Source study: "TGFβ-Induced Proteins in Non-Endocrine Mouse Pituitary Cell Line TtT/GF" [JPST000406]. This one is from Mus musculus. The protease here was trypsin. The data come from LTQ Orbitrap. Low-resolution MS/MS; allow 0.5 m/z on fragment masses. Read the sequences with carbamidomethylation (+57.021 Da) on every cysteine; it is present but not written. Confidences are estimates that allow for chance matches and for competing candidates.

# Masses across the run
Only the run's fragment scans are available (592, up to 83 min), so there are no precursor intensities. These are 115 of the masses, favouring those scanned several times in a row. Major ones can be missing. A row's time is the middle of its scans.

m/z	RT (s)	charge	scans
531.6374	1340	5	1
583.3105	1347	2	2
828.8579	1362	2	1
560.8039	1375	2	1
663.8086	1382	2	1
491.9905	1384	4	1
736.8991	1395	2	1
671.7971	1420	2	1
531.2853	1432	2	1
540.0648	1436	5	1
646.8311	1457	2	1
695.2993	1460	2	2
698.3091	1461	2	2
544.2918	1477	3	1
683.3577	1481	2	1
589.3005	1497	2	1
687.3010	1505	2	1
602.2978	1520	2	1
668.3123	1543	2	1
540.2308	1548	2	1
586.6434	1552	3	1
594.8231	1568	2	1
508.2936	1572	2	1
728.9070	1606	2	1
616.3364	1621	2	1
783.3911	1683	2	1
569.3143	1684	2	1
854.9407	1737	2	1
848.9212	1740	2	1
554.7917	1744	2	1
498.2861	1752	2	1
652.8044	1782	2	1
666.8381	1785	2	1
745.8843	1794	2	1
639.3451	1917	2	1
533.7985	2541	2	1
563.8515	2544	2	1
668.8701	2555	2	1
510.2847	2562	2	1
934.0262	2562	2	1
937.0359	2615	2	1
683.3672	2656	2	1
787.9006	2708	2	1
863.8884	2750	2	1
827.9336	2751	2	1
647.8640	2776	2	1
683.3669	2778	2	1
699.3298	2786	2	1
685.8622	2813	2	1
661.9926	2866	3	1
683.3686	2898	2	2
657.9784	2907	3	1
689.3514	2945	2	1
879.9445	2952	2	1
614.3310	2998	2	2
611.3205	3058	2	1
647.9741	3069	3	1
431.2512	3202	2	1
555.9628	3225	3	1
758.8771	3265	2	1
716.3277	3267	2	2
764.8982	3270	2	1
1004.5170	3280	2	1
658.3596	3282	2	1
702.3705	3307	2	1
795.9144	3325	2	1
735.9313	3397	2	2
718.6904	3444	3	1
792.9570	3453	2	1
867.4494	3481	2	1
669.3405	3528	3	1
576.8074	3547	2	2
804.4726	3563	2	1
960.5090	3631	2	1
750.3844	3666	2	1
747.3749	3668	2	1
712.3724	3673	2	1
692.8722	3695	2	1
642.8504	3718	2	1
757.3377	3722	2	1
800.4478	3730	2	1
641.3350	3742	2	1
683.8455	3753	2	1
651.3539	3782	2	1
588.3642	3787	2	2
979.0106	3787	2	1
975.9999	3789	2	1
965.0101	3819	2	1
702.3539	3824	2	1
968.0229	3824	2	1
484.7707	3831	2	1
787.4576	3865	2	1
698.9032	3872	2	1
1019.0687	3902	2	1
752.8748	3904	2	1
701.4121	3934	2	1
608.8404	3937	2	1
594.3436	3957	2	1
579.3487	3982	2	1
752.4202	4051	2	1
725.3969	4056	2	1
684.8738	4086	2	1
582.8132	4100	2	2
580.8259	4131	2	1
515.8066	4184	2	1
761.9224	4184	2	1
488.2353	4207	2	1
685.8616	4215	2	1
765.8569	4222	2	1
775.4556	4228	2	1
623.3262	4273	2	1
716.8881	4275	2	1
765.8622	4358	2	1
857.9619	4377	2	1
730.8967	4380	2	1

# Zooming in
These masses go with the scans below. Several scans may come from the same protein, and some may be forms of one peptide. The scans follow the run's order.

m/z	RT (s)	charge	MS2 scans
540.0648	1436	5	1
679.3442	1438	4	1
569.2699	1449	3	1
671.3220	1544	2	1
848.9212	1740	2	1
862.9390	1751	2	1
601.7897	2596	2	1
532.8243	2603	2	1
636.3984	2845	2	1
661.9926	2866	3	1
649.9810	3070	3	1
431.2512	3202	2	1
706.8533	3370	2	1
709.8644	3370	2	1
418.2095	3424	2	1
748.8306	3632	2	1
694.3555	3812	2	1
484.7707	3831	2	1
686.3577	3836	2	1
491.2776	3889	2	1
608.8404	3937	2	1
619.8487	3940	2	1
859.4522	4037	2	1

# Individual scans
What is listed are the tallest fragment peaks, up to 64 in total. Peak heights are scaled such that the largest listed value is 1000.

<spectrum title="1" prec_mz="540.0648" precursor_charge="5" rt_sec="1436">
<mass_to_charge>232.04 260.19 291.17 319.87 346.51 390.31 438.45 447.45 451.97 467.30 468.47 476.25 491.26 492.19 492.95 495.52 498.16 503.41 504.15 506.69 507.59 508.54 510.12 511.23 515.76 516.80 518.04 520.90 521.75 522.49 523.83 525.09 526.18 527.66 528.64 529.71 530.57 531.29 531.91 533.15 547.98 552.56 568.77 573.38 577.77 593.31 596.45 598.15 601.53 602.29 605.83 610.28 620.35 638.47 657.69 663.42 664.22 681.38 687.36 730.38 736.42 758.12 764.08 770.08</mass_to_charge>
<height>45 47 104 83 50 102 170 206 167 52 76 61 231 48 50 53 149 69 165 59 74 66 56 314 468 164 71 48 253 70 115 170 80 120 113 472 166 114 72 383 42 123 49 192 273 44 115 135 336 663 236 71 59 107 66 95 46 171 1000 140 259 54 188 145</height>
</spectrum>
Fragment assignments: {"y3 +GSK": 291.17, "y4 +V": 390.31, "y6 +FT": 638.47, "y6^2": 319.87, "y9^2 +PSA": 447.45, "b2 +CV": 260.19, "a2": 232.04, "y5 or b4": 491.26, "b16^3 or b5-H2O": 602.29, "b19^3 or y20-H2O^3": 687.36}
Shortlist:
* CVACEASKPTHKPHEAPSAFTVGSK 95%
From: E3 SUMO-protein ligase RanBP2 (Ranbp2, Q9ERU9)

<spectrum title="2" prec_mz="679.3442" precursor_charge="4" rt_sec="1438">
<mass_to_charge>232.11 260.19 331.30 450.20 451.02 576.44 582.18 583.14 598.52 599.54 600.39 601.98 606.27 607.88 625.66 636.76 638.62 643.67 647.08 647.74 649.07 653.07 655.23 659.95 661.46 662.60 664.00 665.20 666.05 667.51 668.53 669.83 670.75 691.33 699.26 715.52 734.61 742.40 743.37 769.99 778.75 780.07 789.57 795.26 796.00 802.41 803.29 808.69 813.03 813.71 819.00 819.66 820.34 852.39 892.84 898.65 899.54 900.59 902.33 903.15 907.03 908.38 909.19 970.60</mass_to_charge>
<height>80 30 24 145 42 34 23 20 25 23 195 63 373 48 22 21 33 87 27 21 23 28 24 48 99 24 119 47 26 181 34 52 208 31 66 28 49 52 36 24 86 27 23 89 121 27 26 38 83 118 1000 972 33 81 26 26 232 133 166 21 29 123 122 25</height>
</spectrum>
Fragment assignments: {"y7": 715.52, "y8 +S": 802.41, "y9 +P": 899.54, "y9^2": 450.20, "y10 +A": 970.60, "y17^2": 902.33, "y23^3": 819.00, "y24^3 +V": 852.39, "b2 +CV": 260.19, "b16^2": 908.38, "b16^3": 606.27, "a2": 232.11, "y13^2 or b18^3": 667.51, "y9 M+1": 900.59}
Shortlist:
* CVACEASK[+6.0201]PTHK[+6.0201]PHEAPSAFTVGSK[+6.0201] 99%
From: E3 SUMO-protein ligase RanBP2 (Ranbp2, Q9ERU9)

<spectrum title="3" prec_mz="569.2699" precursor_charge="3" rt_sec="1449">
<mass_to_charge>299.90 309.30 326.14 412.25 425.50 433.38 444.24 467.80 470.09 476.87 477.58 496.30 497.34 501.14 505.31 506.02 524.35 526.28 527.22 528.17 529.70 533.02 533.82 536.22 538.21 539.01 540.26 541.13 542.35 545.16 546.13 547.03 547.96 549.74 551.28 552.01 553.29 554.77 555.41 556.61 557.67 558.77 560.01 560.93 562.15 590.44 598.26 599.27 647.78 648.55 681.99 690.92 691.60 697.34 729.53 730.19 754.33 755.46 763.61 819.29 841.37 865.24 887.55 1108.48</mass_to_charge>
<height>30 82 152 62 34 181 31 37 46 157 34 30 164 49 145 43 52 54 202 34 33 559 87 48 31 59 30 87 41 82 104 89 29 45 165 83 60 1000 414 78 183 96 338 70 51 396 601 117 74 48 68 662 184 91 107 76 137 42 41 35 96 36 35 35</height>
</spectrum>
Fragment assignments: {"y4": 527.22, "y5 +A": 598.26, "y6 +V": 697.34, "y7 +G": 754.33, "y8 +S": 841.37, "y9^2 +C": 501.14, "y10^2 +G": 529.70, "y13^2 +PPQ": 690.92, "b2 +YR[+6.0201]": 326.14, "b7^2": 433.38, "b8^2 +S": 476.87, "b9^2 +G": 505.31, "b10 +V": 1108.48, "b10^2": 554.77, "b11^2 +A": 590.44, "b12^2 +D": 647.78, "y4 M+1": 528.17, "y5 M+1": 599.27, "y7 M+1": 755.46}
Shortlist:
* YR[+6.0201]PPQGCSGVADCAR[+6.0201] 99%
From: Pre-B-cell leukemia transcription factor-interacting protein 1 (Pbxip1, Q3TVI8)

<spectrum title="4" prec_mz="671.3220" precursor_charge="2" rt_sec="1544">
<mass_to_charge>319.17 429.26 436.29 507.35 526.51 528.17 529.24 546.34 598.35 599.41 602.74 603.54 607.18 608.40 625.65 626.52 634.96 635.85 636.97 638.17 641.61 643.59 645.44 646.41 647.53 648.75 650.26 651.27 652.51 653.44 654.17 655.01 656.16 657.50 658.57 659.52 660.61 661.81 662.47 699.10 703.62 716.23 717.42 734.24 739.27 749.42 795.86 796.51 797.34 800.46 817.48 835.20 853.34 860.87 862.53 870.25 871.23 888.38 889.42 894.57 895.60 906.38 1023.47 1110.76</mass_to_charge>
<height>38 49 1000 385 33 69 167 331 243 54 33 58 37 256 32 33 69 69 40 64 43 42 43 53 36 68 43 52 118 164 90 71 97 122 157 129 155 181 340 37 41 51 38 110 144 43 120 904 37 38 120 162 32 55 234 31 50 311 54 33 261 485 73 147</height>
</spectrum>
Fragment assignments: {"y4": 436.29, "y5 +A": 507.35, "y6 +T": 608.40, "y7 +M": 739.27, "y8 +G": 796.51, "y9 +V": 895.60, "y10 +Q": 1023.47, "y11 +S": 1110.76, "b3 +CAS": 319.17, "b5 +QV": 546.34, "b7 +GM": 734.24, "b8 +T": 835.20, "b9 +A": 906.38, "b4-H2O": 429.26, "b5-H2O": 528.17, "b5-NH3": 529.24, "b7-H2O": 716.23, "b8-H2O": 817.48, "b9-H2O": 888.38, "parent-H2O^2": 662.47, "y8 M+1": 797.34}
Shortlist:
* CASQVGMTAPGTR[+6.0201] 99%
From: Calponin-2 (Cnn2, Q08093)

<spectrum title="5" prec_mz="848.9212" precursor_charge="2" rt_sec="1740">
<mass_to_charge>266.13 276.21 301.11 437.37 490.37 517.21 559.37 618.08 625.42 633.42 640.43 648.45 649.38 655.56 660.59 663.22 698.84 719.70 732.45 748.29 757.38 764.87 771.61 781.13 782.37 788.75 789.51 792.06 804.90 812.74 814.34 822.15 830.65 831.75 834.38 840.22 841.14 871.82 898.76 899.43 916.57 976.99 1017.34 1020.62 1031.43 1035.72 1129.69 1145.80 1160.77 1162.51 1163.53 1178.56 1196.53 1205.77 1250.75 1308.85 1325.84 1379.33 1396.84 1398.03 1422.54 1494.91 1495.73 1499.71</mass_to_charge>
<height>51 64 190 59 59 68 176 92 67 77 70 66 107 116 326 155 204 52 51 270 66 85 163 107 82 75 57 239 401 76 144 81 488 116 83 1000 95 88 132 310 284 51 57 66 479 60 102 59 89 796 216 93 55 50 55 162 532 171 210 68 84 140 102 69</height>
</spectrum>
Fragment assignments: {"y5": 559.37, "y6 +T": 660.59, "y8 +QQ": 916.57, "y9 +D": 1031.43, "y10 +M": 1162.51, "y11 +Y": 1325.84, "y11^2": 663.22, "y12 +A": 1396.84, "y12^2": 698.84, "y13^2 +V": 748.29, "y14^2 +S": 792.06, "b3 +NSV": 301.11, "b7": 781.13, "b13": 1422.54, "y7-NH3": 771.61, "y8-NH3": 899.43, "b5-H2O": 517.21, "b6-H2O": 648.45, "b6-NH3": 649.38, "b9-NH3": 1020.62, "b11-NH3": 1178.56, "parent-H2O^2": 840.22, "y10 M+1": 1163.53, "y12 M+1": 1398.03}
Shortlist:
* NSVAYMDQQTGNLKK 99%
From: Collagen alpha-1(I) chain (Col1a1, P11087)

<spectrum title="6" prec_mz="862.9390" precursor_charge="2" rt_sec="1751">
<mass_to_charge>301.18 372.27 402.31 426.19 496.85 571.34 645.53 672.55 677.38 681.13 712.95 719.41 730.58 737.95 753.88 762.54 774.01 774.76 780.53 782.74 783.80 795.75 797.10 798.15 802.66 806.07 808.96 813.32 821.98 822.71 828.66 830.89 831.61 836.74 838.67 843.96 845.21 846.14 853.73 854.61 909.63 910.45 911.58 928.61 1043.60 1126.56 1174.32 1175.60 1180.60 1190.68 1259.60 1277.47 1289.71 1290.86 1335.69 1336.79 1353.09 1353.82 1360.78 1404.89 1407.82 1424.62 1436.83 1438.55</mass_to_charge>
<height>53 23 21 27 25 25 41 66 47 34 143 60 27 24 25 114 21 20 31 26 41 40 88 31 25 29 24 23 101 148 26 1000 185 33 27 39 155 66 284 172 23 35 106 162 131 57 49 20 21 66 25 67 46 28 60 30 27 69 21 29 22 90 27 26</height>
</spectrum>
Relative to scan 5, the neutral mass is about 28.04 Da heavier. The peaks in common include that scan's b3. Moved by the same mass, divided by the ion's charge: scan 5's y10 to 1190.68, y11 to 1353.82, y11^2 to 677.38, y12 to 1424.62, y12^2 to 712.95.
Fragment assignments: {"y5": 571.34, "y6 +T": 672.55, "y8 +QQ": 928.61, "y9 +D": 1043.60, "y10 +M[+15.9949]": 1190.68, "y11 +Y": 1353.82, "y11^2": 677.38, "y12 +A": 1424.62, "y12^2": 712.95, "y13^2 +V": 762.54, "y14^2 +S": 806.07, "b3 +NSV": 301.18, "b4 +A": 372.27, "b13": 1438.55, "y8-NH3": 911.58, "y11-H2O": 1335.69, "y12-NH3": 1407.82, "y14-H2O^2": 797.10, "a10": 1126.56, "parent-H2O^2": 853.73}
Shortlist:
* NSVAYM[+15.9949]DQQTGNLK[+6.0201]K[+6.0201] 99%
From: Collagen alpha-1(I) chain (Col1a1, P11087)

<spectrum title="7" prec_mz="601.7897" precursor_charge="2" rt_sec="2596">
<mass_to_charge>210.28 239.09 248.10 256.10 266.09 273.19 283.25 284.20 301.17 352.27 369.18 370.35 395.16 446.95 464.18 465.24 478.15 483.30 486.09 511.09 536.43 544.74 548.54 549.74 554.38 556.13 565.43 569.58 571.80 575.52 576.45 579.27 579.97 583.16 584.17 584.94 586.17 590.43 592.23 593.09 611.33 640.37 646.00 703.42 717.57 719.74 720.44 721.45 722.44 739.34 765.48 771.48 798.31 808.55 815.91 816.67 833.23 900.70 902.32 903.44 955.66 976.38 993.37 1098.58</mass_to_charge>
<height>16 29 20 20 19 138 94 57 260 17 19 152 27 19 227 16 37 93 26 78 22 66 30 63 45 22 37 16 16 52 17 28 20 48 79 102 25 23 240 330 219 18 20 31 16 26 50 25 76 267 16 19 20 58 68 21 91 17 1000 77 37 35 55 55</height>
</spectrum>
Fragment assignments: {"y4": 483.30, "y5 +A": 554.38, "y6 +G": 611.33, "y7 +Q": 739.34, "y8 +Y": 902.32, "y9^2 +W": 544.74, "b2 +NW": 301.17, "b3 +Y": 464.18, "b4 +Q": 592.23, "b6 +GA": 720.44, "b7 +I": 833.23, "b8 +C": 993.37, "y7-NH3": 722.44, "b2-H2O": 283.25, "b8-NH3": 976.38, "a2": 273.19, "y7^2 or y3": 370.35, "parent-H2O^2": 593.09, "y8 M+1": 903.44}
Shortlist:
* NWYQGAICGK[+6.0201] 99%
From: Periostin (Postn, Q62009)

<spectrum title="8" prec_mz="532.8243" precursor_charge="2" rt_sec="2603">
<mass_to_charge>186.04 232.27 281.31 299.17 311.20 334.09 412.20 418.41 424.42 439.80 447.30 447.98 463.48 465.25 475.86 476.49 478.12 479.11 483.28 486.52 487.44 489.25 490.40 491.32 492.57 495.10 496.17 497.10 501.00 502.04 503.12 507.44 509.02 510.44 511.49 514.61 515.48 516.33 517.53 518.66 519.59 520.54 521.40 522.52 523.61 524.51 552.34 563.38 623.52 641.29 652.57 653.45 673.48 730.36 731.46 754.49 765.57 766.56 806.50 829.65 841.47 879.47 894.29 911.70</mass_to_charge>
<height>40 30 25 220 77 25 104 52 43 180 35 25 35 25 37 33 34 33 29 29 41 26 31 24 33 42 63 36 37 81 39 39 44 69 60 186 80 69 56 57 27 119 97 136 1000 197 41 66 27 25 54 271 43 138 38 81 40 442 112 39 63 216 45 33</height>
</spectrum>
Fragment assignments: {"y3 +SAK[+6.0201]": 311.20, "y4 +I": 424.42, "y5 +Q": 552.34, "y6 +T": 653.45, "y7 +L": 766.56, "y8 +L": 879.47, "b2 +NA": 186.04, "b3 +L": 299.17, "b4 +L": 412.20, "b6 +TQ": 641.29, "b7 +I": 754.49, "b8 +S": 841.47, "parent-H2O^2": 523.61}
Shortlist:
* NALLTQISAK[+6.0201] 99%
From: Golgb1 protein (Golgb1, B2RWW2)

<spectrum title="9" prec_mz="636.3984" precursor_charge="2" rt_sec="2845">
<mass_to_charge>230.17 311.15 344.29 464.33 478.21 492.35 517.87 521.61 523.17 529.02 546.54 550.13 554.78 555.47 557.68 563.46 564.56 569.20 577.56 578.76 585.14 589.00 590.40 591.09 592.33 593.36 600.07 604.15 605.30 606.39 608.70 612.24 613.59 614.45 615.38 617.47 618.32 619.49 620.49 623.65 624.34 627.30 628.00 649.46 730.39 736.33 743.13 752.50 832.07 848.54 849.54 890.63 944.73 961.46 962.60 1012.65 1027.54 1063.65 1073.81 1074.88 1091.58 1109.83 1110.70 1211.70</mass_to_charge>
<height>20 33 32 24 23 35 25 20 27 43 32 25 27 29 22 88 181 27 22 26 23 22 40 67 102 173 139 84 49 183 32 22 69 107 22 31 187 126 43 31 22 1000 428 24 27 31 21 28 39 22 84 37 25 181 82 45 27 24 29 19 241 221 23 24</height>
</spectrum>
Fragment assignments: {"y5": 649.46, "y8 +YTV": 1012.65, "y9 +P": 1109.83, "y9^2": 555.47, "b6": 736.33, "b9 +LIE": 1091.58, "b5-NH3": 606.39, "a9": 1063.65, "y7 or b7": 849.54, "parent-H2O^2": 627.30, "y9 M+1": 1110.70}
Shortlist:
* R[+6.0201]PYTVILIER[+6.0201] 99%
From: Ribosome maturation protein SBDS (Sbds, P70122)

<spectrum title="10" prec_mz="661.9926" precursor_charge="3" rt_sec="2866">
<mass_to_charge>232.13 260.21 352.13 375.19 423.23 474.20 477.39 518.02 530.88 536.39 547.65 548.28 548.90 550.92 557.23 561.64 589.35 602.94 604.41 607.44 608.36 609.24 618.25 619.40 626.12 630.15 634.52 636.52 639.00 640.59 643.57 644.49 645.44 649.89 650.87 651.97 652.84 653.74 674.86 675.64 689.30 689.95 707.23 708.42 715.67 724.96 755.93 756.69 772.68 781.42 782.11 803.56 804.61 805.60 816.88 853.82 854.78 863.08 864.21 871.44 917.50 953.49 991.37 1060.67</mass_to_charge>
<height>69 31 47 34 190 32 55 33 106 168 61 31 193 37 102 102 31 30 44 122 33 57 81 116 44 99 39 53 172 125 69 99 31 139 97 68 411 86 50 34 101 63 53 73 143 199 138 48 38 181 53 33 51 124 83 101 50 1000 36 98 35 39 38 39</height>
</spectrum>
Fragment assignments: {"y3 +NGR[+6.0201]": 352.13, "y4 +A": 423.23, "y5 +L": 536.39, "y6 +A": 607.44, "y7 +T": 708.42, "y8 +Y": 871.44, "y12^2": 674.86, "y13^2 +R[+6.0201]": 755.93, "y14^2 +V": 805.60, "y15^2 +D": 863.08, "b2 +CV": 260.21, "b3 +D": 375.19, "b4 +V": 474.20, "b5 +R[+6.0201]": 636.52, "b8 +PGY": 953.49, "b8^2": 477.39, "b9^2 +C": 557.23, "b10^2 +Y": 639.00, "b11^2 +T": 689.30, "b12^2 +A": 724.96, "b13^2 +L": 781.42, "b14^2 +A": 816.88, "b5-H2O": 618.25, "b5-NH3": 619.40, "a2": 232.13, "y6 M+1": 608.36}
Shortlist:
* CVDVR[+6.0201]PGYCYTALANGR[+6.0201] 99%
From: Fibrillin-1 (Fbn1, Q61554)

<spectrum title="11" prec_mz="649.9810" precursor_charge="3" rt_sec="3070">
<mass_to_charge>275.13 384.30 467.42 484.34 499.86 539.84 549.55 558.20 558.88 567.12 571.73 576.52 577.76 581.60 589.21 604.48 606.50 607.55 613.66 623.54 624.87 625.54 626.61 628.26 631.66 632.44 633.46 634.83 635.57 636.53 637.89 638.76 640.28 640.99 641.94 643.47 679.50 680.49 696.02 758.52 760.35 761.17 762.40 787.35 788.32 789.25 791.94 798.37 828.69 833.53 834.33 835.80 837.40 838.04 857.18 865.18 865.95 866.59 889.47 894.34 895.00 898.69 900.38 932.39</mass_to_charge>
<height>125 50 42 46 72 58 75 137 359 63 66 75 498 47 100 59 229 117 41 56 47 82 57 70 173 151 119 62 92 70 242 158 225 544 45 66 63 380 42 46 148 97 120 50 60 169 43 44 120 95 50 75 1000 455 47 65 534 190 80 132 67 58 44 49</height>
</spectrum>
Fragment assignments: {"y3 +WQK[+6.0201]": 467.42, "y5 +SA": 625.54, "y6 +H": 762.40, "y7 +A": 833.53, "y8 +V": 932.39, "y11^2 +LVT": 623.54, "y13^2 +GG": 680.49, "y14^2 +C": 760.35, "y15^2 +G": 789.25, "y16^2 +P": 837.40, "y17^2 +G": 865.95, "y17^3": 577.76, "y18^2 +G": 894.34, "b3 +CGG": 275.13, "b6 +PGC": 589.21, "y16-H2O^2": 828.69, "b7-H2O": 628.26}
Shortlist:
* CGGPGCGGLVTVAHSAWQK[+6.0201] 99%
From: Laminin subunit beta-1 (Lamb1, P02469)

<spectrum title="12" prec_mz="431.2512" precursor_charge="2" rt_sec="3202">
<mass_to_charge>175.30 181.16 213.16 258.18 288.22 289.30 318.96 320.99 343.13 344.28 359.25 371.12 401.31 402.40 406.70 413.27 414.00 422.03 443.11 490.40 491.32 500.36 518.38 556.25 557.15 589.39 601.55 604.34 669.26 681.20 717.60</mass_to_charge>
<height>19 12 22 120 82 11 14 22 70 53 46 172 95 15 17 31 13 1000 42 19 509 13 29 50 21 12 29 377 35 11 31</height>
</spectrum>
Fragment assignments: {"y1 +R[+6.0201]": 181.16, "y2 +Y": 344.28, "y3 +F": 491.32, "y4 +I": 604.34, "y5 +L": 717.60, "y5^2": 359.25, "b3 +SGL": 258.18, "b4 +I": 371.12, "b5 +F": 518.38, "b5-H2O": 500.36, "parent-H2O^2": 422.03}
Shortlist:
* SGLIFYR[+6.0201] 99%
From: Serine hydroxymethyltransferase, mitochondrial (Shmt2, Q9CZN7)

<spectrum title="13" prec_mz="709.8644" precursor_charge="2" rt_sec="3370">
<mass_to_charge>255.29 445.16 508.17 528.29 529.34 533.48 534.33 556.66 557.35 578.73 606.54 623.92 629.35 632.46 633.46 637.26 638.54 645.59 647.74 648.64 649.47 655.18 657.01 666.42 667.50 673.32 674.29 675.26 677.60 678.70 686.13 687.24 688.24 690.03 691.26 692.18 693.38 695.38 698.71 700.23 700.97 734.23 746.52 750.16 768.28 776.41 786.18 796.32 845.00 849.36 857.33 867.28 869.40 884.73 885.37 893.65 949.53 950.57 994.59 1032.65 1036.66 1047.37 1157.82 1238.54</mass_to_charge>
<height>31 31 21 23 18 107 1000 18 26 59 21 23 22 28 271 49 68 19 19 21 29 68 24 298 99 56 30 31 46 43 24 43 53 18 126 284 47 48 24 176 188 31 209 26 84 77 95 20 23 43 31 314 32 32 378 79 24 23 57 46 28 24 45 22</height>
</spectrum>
Fragment assignments: {"y4": 534.33, "y5 +V": 633.46, "y6 +I": 746.52, "y7 +F": 893.65, "y8 +T": 994.59, "y9 +Y": 1157.82, "b5": 673.32, "b7 +IV": 885.37, "b10 +PQQ": 1238.54, "b4-H2O": 508.17, "b6-H2O": 768.28, "parent-H2O^2": 700.97, "b5 M+1": 674.29}
Shortlist:
* CTYTFIVPQQR[+6.0201] 99%
From: Angiopoietin-related protein 2 (Angptl2, Q9R045)

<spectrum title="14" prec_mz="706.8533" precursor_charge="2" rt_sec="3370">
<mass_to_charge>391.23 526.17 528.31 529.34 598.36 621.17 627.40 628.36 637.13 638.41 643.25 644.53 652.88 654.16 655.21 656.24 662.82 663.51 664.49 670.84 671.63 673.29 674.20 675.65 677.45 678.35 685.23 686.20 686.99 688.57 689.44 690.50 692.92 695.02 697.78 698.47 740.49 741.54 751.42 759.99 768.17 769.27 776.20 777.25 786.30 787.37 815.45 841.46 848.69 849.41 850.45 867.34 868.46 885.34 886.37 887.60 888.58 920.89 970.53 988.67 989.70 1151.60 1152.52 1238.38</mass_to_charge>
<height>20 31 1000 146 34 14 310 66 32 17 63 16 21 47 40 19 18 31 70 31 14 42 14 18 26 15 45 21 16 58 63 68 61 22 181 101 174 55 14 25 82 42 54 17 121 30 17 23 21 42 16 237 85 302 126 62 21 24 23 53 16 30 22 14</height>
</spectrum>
Against scan 13, the neutral mass is about 6.02 Da lighter. Recurring here: that scan's b5 and b7. Moved by the same mass: that scan's y4 to 528.31, y5 to 627.40, y6 to 740.49, y8 to 988.67, y9 to 1151.60.
Fragment assignments: {"y4": 528.31, "y5 +V": 627.40, "y6 +I": 740.49, "y8 +TF": 988.67, "y9 +Y": 1151.60, "b4": 526.17, "b5 +F": 673.29, "b6 +I": 786.30, "b7 +V": 885.34, "y8-H2O": 970.53, "b6-H2O": 768.17, "b7-H2O": 867.34, "parent-H2O^2": 697.78, "y4 M+1": 529.34, "y5 M+1": 628.36, "b5 M+1": 674.20, "y6 M+1": 741.54, "b6-H2O M+1": 769.27, "b6 M+1": 787.37, "b7-H2O M+1": 868.46, "b7 M+1": 886.37, "y8 M+1": 989.70, "y9 M+1": 1152.52}
Shortlist:
* CTYTFIVPQQR 99%
From: Angiopoietin-related protein 2 (Angptl2, Q9R045)

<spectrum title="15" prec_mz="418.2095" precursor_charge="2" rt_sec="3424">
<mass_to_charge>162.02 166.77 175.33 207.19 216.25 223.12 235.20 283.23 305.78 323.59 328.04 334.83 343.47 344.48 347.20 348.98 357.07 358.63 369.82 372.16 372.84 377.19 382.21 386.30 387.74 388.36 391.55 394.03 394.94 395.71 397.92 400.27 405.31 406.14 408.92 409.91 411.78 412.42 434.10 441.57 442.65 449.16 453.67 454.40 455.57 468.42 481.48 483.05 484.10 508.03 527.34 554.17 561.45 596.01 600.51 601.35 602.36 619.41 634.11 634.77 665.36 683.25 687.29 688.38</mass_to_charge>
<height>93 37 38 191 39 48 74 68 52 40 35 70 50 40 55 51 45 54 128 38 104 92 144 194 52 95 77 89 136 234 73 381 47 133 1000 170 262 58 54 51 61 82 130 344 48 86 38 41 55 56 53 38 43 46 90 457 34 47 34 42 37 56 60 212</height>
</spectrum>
Fragment assignments: {"y4": 454.40, "y5 +M[+15.9949]": 601.35, "y6 +S": 688.38, "b2 +FS": 235.20, "b3 +M[+15.9949]": 382.21, "b6 +PGF": 683.25, "y2-NH3": 283.23, "b6-H2O": 665.36, "a2": 207.19, "parent-H2O^2": 408.92, "y4 M+1": 455.57, "y5 M+1": 602.36}
Shortlist:
* FSM[+15.9949]PGFK[+6.0201] 98%
From: AHNAK nucleoprotein (Ahnak, E9Q616)

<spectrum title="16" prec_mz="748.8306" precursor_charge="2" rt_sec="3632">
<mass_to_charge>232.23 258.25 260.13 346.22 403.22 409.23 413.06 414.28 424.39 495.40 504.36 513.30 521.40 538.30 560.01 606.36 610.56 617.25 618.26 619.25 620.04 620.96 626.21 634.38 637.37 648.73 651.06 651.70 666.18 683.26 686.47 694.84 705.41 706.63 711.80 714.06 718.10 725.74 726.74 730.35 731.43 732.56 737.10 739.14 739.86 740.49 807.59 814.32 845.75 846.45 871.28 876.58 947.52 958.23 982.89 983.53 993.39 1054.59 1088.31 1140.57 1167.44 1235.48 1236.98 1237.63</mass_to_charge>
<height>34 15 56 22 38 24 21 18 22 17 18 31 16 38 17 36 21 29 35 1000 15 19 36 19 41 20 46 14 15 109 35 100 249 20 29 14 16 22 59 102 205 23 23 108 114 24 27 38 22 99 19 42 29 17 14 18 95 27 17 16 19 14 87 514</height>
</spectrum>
Fragment assignments: {"y4": 409.23, "y6 +GC": 626.21, "y7 +G": 683.26, "y8 +Y": 846.45, "y9 +F": 993.39, "y11 +PF": 1237.63, "y11^2": 619.25, "b2 +CV": 260.13, "b6": 814.32, "parent-H2O^2": 739.86}
Shortlist:
* CVPFFYGGCGGNR[+6.0201] 99%
From: Amyloid-beta precursor protein (App, P12023)

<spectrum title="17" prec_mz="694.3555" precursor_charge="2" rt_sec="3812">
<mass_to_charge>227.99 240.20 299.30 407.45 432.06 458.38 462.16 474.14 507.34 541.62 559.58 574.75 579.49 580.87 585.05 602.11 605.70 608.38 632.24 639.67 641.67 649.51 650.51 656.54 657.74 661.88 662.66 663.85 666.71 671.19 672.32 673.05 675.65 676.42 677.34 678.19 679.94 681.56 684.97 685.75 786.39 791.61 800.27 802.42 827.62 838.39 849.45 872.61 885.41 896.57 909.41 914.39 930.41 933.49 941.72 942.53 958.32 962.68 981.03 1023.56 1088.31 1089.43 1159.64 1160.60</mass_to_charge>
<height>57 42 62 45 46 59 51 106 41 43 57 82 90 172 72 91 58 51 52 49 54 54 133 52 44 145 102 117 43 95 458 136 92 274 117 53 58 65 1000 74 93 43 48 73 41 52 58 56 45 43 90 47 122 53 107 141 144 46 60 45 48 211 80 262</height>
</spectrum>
Fragment assignments: {"y2 +SK[+6.0201]": 240.20, "y4 +SM": 458.38, "y6 +LT": 672.32, "y7 +N": 786.39, "y8 +V": 885.41, "y9 +G": 942.53, "y10 +M[+15.9949]": 1089.43, "y11 +A": 1160.60, "y11^2": 580.87, "b2 +NL": 227.99, "b3 +A": 299.30, "b6 +M[+15.9949]GV": 602.11, "b9 +NLT": 930.41, "parent-H2O^2": 684.97}
Shortlist:
* NLAM[+15.9949]GVNLTSMSK[+6.0201] 99%
From: Proliferating cell nuclear antigen (Pcna, P17918)

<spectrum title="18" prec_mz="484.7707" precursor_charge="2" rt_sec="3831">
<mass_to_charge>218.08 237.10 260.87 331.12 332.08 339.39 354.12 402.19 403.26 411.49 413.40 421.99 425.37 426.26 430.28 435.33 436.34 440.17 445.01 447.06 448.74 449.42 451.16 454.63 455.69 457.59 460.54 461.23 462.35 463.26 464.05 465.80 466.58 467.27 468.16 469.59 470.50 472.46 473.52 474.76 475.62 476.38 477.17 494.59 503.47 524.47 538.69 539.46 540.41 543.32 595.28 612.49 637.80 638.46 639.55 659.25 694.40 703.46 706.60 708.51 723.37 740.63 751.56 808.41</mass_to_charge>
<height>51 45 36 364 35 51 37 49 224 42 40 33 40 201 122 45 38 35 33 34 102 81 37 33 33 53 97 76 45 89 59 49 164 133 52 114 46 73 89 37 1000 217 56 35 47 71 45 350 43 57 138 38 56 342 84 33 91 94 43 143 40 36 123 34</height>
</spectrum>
Fragment assignments: {"y2 +WK[+6.0201]": 339.39, "y3 +S": 426.26, "y4 +L": 539.46, "y5 +V": 638.46, "y6 +L": 751.56, "b2 +CG": 218.08, "b3 +L": 331.12, "b4 +V": 430.28, "b5 +L": 543.32, "parent-H2O^2": 475.62, "y4 M+1": 540.41, "y5 M+1": 639.55}
Shortlist:
* CGLVLSWK[+6.0201] 99%
From: RNA-binding protein 25 (Rbm25, B2RY56)

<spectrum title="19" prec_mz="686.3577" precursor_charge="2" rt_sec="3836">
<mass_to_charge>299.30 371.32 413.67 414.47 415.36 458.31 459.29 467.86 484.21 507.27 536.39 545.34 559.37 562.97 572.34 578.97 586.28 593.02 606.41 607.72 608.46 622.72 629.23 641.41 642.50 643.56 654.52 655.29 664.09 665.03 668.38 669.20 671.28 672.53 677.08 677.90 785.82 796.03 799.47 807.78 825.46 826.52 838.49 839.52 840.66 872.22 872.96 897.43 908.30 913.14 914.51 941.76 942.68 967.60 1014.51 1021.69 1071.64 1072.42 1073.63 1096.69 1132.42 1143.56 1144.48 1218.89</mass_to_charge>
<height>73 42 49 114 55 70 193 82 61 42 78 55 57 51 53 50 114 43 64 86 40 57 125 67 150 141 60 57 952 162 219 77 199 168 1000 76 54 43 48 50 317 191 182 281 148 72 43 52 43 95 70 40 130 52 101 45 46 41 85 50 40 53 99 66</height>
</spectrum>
Relative to scan 17, the neutral mass is about 16.00 Da lighter. Recurring here: scan 17's b3, y4, y6 and y9. Shifted by that mass: scan 17's b6 to 586.28, b9 to 914.51, y10 to 1073.63, y11 to 1144.48.
Fragment assignments: {"y3 +MSK[+6.0201]": 371.32, "y4 +S": 458.31, "y5 +T": 559.37, "y6 +L": 672.53, "y9 +GVN": 942.68, "y10 +M": 1073.63, "y11 +A": 1144.48, "b3 +NLA": 299.30, "b6 +MGV": 586.28, "b9 +NLT": 914.51, "y6-H2O": 654.52, "b9-NH3": 897.43, "a5": 459.29, "parent-H2O^2": 677.08}
Shortlist:
* NLAMGVNLTSMSK[+6.0201] 99%
From: Proliferating cell nuclear antigen (Pcna, P17918)

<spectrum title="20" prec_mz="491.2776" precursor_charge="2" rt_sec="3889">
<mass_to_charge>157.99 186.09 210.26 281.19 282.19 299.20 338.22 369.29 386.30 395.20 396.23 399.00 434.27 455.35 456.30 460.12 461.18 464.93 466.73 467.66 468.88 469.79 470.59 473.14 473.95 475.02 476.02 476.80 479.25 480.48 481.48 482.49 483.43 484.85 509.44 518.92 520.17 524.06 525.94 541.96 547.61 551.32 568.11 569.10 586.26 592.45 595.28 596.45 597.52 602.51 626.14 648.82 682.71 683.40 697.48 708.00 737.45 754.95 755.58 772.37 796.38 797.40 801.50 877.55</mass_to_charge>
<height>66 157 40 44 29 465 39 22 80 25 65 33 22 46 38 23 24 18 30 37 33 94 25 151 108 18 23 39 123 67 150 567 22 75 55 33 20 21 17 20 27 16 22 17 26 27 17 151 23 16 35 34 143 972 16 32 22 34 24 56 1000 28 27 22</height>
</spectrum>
Fragment assignments: {"y2 +GK[+6.0201]": 210.26, "y3 +W": 396.23, "y4 +L": 509.44, "y5 +S": 596.45, "y6 +S": 683.40, "y7 +L": 796.38, "b2 +NA": 186.09, "b3 +L": 299.20, "b4 +S": 386.30, "b5 +S": 473.14, "b6 +L": 586.26, "b7 +W": 772.37, "b3-H2O": 281.19, "b4-NH3": 369.29, "b5-H2O": 455.35, "a2": 157.99, "parent-H2O^2": 482.49, "y5 M+1": 597.52, "y7 M+1": 797.40}
Shortlist:
* NALSSLWGK[+6.0201] 99%
From: Eukaryotic translation initiation factor 3 subunit E (Eif3e, P60229)

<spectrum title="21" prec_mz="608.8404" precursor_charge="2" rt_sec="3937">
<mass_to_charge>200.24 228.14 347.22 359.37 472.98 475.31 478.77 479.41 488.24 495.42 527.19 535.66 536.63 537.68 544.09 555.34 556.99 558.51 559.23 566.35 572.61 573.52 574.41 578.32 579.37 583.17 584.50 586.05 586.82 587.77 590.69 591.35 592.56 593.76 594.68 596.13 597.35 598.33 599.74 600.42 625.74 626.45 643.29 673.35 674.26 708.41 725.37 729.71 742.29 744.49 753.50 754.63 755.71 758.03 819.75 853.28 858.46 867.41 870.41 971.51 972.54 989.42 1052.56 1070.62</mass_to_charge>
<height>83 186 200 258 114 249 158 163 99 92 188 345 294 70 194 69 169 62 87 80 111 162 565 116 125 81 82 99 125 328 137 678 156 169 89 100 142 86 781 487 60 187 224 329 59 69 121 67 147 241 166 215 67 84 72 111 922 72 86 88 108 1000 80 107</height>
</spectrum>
Fragment assignments: {"y3 +TVK": 347.22, "y4 +Q": 475.31, "y5 +V": 574.41, "y6 +V": 673.35, "y7 +A": 744.49, "y8 +N": 858.46, "y9 +M": 989.42, "y9^2": 495.42, "b2 +NL": 228.14, "b6": 643.29, "b7 +V": 742.29, "b8 +Q": 870.41, "b9 +T": 971.51, "b10 +V": 1070.62, "y9-NH3": 972.54, "b5-NH3": 527.19, "b7-NH3": 725.37, "b10-H2O": 1052.56, "parent-H2O^2": 599.74, "y6 M+1": 674.26}
Shortlist:
* NLMNAVVQTVK 99%
From: Catenin alpha-1 (Ctnna1, P26231) (or a close relative)

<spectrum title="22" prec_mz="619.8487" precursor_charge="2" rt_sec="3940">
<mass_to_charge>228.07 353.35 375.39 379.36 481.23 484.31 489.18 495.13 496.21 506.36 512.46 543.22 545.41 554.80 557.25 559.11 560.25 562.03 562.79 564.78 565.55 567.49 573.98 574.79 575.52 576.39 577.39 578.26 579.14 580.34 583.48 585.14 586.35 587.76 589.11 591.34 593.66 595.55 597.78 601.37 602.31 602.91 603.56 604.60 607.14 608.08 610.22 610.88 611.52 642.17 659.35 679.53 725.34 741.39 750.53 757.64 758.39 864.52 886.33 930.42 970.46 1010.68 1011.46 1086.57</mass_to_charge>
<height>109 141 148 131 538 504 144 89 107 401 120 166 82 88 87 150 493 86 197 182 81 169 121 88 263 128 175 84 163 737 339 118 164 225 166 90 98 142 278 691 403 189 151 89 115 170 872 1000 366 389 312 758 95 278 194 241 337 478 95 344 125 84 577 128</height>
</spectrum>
Relative to scan 21, this peptide measures about 22.02 Da heavier. The peaks in common include that scan's b2. Moved by the same mass, divided by the ion's charge: scan 21's y9 to 1011.46, y9^2 to 506.36.
Fragment assignments: {"y3 +TVK[+6.0201]": 353.35, "y4 +Q": 481.23, "y5 +V": 580.34, "y6 +V": 679.53, "y7 +A": 750.53, "y8 +N": 864.52, "y9 +M[+15.9949]": 1011.46, "y9^2": 506.36, "y10^2 +L": 562.79, "b2 +NL": 228.07, "b4 +M[+15.9949]N": 489.18, "b5 +A": 560.25, "b6 +V": 659.35, "b7 +V": 758.39, "b8 +Q": 886.33, "b10 +TV": 1086.57, "b5-NH3": 543.22, "b7-NH3": 741.39, "b9-NH3": 970.46, "parent-H2O^2": 610.88}
Shortlist:
* NLM[+15.9949]NAVVQTVK[+6.0201] 99%
From: Catenin alpha-1 (Ctnna1, P26231) (or a close relative)

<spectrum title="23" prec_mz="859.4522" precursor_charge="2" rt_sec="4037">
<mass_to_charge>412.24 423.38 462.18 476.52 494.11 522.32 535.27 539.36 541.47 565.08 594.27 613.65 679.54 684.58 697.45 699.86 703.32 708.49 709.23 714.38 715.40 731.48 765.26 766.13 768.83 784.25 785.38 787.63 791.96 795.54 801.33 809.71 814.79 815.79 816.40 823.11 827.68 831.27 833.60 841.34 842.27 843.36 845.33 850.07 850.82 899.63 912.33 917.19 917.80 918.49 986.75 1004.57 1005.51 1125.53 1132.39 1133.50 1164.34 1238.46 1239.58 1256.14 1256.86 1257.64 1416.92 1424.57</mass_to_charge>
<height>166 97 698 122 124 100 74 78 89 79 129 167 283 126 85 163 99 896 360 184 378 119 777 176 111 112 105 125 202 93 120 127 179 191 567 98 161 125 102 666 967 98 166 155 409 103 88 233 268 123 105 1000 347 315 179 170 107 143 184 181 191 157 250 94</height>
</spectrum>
Fragment assignments: {"y4": 462.18, "y10": 1004.57, "y11 +Q": 1132.39, "y13^2 +PW": 708.49, "y14^2 +N": 765.26, "b6": 714.38, "b7 +S": 801.33, "b14": 1424.57, "y7-H2O": 715.40, "b7-NH3": 784.25, "b11-H2O": 1125.53, "b12-H2O": 1238.46, "b12-NH3": 1239.58, "parent-H2O^2": 850.82, "y10 M+1": 1005.51}
Shortlist:
* TSNPWQSPSGTLPALR[+6.0201] 90%
From: Metaxin-1 (Mtx1, P47802)

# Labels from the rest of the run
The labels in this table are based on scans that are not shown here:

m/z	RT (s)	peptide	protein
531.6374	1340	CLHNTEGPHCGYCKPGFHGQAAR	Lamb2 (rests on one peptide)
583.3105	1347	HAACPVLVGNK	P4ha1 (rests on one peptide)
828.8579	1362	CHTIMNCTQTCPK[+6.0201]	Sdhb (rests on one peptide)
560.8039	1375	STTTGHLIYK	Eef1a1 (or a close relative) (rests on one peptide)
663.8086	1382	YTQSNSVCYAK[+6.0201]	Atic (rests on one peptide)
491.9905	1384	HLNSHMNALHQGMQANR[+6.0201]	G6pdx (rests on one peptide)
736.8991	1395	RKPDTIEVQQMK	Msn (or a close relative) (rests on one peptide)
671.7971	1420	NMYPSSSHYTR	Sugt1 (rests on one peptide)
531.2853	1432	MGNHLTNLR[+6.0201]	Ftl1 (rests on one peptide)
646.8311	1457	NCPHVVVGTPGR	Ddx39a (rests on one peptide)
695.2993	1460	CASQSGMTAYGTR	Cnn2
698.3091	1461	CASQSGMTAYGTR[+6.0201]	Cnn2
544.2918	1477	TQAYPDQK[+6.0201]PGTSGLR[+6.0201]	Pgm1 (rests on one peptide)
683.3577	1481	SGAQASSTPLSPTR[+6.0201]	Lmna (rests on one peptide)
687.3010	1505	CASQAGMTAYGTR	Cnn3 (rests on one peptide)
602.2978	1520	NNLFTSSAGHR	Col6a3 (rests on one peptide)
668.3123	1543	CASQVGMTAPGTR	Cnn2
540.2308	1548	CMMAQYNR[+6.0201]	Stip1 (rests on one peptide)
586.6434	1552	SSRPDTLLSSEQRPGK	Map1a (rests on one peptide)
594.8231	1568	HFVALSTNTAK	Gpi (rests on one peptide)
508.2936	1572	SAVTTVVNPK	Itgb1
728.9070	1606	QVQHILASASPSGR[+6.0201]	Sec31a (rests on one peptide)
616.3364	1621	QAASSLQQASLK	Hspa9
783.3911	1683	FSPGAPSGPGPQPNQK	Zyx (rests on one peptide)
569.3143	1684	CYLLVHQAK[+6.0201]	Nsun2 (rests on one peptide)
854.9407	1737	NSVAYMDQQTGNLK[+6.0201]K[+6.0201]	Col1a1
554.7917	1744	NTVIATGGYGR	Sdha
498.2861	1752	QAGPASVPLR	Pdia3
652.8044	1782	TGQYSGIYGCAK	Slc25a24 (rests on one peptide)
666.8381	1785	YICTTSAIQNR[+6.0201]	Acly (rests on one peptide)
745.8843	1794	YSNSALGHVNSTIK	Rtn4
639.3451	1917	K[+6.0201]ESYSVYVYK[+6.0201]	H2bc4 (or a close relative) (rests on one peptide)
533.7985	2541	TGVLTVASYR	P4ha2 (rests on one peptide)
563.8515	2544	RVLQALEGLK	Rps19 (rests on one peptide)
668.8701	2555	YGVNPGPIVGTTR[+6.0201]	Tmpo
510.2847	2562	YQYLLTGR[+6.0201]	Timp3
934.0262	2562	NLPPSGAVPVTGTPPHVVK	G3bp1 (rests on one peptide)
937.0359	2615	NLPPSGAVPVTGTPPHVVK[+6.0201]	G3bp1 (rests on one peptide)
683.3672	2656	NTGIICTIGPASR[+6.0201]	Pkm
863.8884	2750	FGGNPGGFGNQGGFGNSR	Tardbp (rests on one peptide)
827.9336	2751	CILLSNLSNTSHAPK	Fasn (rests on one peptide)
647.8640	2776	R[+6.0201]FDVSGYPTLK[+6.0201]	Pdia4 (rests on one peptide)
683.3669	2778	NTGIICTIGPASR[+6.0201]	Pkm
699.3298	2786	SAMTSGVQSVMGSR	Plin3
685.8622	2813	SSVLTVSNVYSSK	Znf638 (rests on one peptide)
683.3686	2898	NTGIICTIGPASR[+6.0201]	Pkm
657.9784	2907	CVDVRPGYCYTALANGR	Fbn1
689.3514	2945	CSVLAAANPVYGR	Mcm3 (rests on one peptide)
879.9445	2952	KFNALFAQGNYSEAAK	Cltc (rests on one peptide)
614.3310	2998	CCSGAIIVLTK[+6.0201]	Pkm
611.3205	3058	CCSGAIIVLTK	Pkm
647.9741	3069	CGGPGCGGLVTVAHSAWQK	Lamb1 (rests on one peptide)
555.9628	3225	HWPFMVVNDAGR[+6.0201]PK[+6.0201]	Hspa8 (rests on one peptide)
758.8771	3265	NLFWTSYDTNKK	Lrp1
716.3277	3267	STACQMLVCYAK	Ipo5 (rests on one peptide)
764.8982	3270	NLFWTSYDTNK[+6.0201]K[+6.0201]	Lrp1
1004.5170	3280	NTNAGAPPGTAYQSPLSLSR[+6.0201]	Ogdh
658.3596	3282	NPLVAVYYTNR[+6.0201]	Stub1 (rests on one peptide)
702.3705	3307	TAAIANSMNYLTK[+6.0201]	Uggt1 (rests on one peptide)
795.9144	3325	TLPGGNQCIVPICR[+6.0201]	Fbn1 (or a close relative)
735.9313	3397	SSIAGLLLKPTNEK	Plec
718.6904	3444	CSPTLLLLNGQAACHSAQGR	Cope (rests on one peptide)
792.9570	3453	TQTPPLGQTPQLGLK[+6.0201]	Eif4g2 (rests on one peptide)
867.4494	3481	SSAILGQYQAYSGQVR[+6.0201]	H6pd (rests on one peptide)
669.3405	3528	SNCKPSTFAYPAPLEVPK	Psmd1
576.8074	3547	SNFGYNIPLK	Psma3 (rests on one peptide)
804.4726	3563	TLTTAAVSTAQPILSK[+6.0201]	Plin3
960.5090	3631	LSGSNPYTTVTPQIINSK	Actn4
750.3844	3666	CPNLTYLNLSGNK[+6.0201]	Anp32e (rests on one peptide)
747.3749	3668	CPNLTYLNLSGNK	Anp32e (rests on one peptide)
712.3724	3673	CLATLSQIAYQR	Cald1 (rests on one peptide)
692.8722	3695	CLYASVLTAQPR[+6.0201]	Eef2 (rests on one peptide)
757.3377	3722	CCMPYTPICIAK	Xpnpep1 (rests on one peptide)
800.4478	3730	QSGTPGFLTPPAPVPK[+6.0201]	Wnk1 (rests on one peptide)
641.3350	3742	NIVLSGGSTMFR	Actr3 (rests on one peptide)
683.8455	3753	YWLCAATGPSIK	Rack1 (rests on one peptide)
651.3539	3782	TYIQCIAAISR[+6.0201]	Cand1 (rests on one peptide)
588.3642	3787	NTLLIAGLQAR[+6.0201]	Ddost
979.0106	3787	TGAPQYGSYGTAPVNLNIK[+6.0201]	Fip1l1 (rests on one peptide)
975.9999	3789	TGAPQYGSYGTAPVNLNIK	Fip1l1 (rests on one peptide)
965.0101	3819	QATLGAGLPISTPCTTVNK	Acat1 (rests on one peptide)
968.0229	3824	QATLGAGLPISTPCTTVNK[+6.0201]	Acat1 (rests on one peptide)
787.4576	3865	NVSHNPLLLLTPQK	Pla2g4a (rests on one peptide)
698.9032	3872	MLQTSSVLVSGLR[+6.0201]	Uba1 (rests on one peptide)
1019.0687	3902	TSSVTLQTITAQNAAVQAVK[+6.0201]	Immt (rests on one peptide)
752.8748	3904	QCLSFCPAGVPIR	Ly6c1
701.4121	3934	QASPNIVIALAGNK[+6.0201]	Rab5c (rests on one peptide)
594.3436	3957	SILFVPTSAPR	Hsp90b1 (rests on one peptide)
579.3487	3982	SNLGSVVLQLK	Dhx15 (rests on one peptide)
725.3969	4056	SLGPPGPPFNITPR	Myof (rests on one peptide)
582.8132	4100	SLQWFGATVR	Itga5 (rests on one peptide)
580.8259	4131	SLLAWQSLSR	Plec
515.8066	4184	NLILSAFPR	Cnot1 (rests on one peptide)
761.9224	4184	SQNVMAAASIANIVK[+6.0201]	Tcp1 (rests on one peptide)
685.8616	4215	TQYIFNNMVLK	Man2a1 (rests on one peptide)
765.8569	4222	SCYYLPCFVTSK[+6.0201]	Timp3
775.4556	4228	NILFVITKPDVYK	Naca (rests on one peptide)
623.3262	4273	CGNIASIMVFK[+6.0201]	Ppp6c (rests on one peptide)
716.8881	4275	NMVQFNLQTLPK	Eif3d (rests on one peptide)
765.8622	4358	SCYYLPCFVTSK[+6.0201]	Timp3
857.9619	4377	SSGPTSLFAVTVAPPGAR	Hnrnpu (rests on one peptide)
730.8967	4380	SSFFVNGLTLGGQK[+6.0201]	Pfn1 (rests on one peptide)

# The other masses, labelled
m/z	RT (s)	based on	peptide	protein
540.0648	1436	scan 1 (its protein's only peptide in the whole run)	CVACEASKPTHKPHEAPSAFTVGSK	Ranbp2 (rests on one peptide)
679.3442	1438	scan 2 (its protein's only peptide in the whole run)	CVACEASK[+6.0201]PTHK[+6.0201]PHEAPSAFTVGSK[+6.0201]	Ranbp2 (rests on one peptide)
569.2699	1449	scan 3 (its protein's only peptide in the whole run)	YR[+6.0201]PPQGCSGVADCAR[+6.0201]	Pbxip1 (rests on one peptide)
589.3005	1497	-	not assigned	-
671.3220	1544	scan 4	CASQVGMTAPGTR[+6.0201]	Cnn2
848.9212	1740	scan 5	NSVAYMDQQTGNLKK	Col1a1
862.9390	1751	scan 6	NSVAYM[+15.9949]DQQTGNLK[+6.0201]K[+6.0201]	Col1a1
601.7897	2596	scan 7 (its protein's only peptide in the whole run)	NWYQGAICGK[+6.0201]	Postn (rests on one peptide)
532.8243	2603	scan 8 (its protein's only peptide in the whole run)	NALLTQISAK[+6.0201]	Golgb1 (rests on one peptide)
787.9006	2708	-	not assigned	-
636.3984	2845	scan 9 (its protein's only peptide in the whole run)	R[+6.0201]PYTVILIER[+6.0201]	Sbds (rests on one peptide)
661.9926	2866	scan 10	CVDVR[+6.0201]PGYCYTALANGR[+6.0201]	Fbn1
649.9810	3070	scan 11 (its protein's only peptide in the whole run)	CGGPGCGGLVTVAHSAWQK[+6.0201]	Lamb1 (rests on one peptide)
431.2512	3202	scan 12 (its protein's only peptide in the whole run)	SGLIFYR[+6.0201]	Shmt2 (rests on one peptide)
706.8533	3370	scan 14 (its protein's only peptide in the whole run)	CTYTFIVPQQR	Angptl2 (rests on one peptide)
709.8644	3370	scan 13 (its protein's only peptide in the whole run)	CTYTFIVPQQR[+6.0201]	Angptl2 (rests on one peptide)
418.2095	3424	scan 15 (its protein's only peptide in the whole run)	FSM[+15.9949]PGFK[+6.0201]	Ahnak (rests on one peptide)
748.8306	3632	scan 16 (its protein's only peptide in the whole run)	CVPFFYGGCGGNR[+6.0201]	App (rests on one peptide)
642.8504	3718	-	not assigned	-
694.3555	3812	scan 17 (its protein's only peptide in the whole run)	NLAM[+15.9949]GVNLTSMSK[+6.0201]	Pcna (rests on one peptide)
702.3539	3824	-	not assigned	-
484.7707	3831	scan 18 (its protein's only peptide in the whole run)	CGLVLSWK[+6.0201]	Rbm25 (rests on one peptide)
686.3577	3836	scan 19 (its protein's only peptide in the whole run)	NLAMGVNLTSMSK[+6.0201]	Pcna (rests on one peptide)
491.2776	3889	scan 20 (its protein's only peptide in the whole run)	NALSSLWGK[+6.0201]	Eif3e (rests on one peptide)
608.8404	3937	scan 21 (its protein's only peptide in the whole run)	NLMNAVVQTVK	Ctnna1 (or a close relative) (rests on one peptide)
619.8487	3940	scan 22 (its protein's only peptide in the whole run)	NLM[+15.9949]NAVVQTVK[+6.0201]	Ctnna1 (or a close relative) (rests on one peptide)
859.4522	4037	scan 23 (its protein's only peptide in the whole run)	TSNPWQSPSGTLPALR[+6.0201]	Mtx1 (rests on one peptide)
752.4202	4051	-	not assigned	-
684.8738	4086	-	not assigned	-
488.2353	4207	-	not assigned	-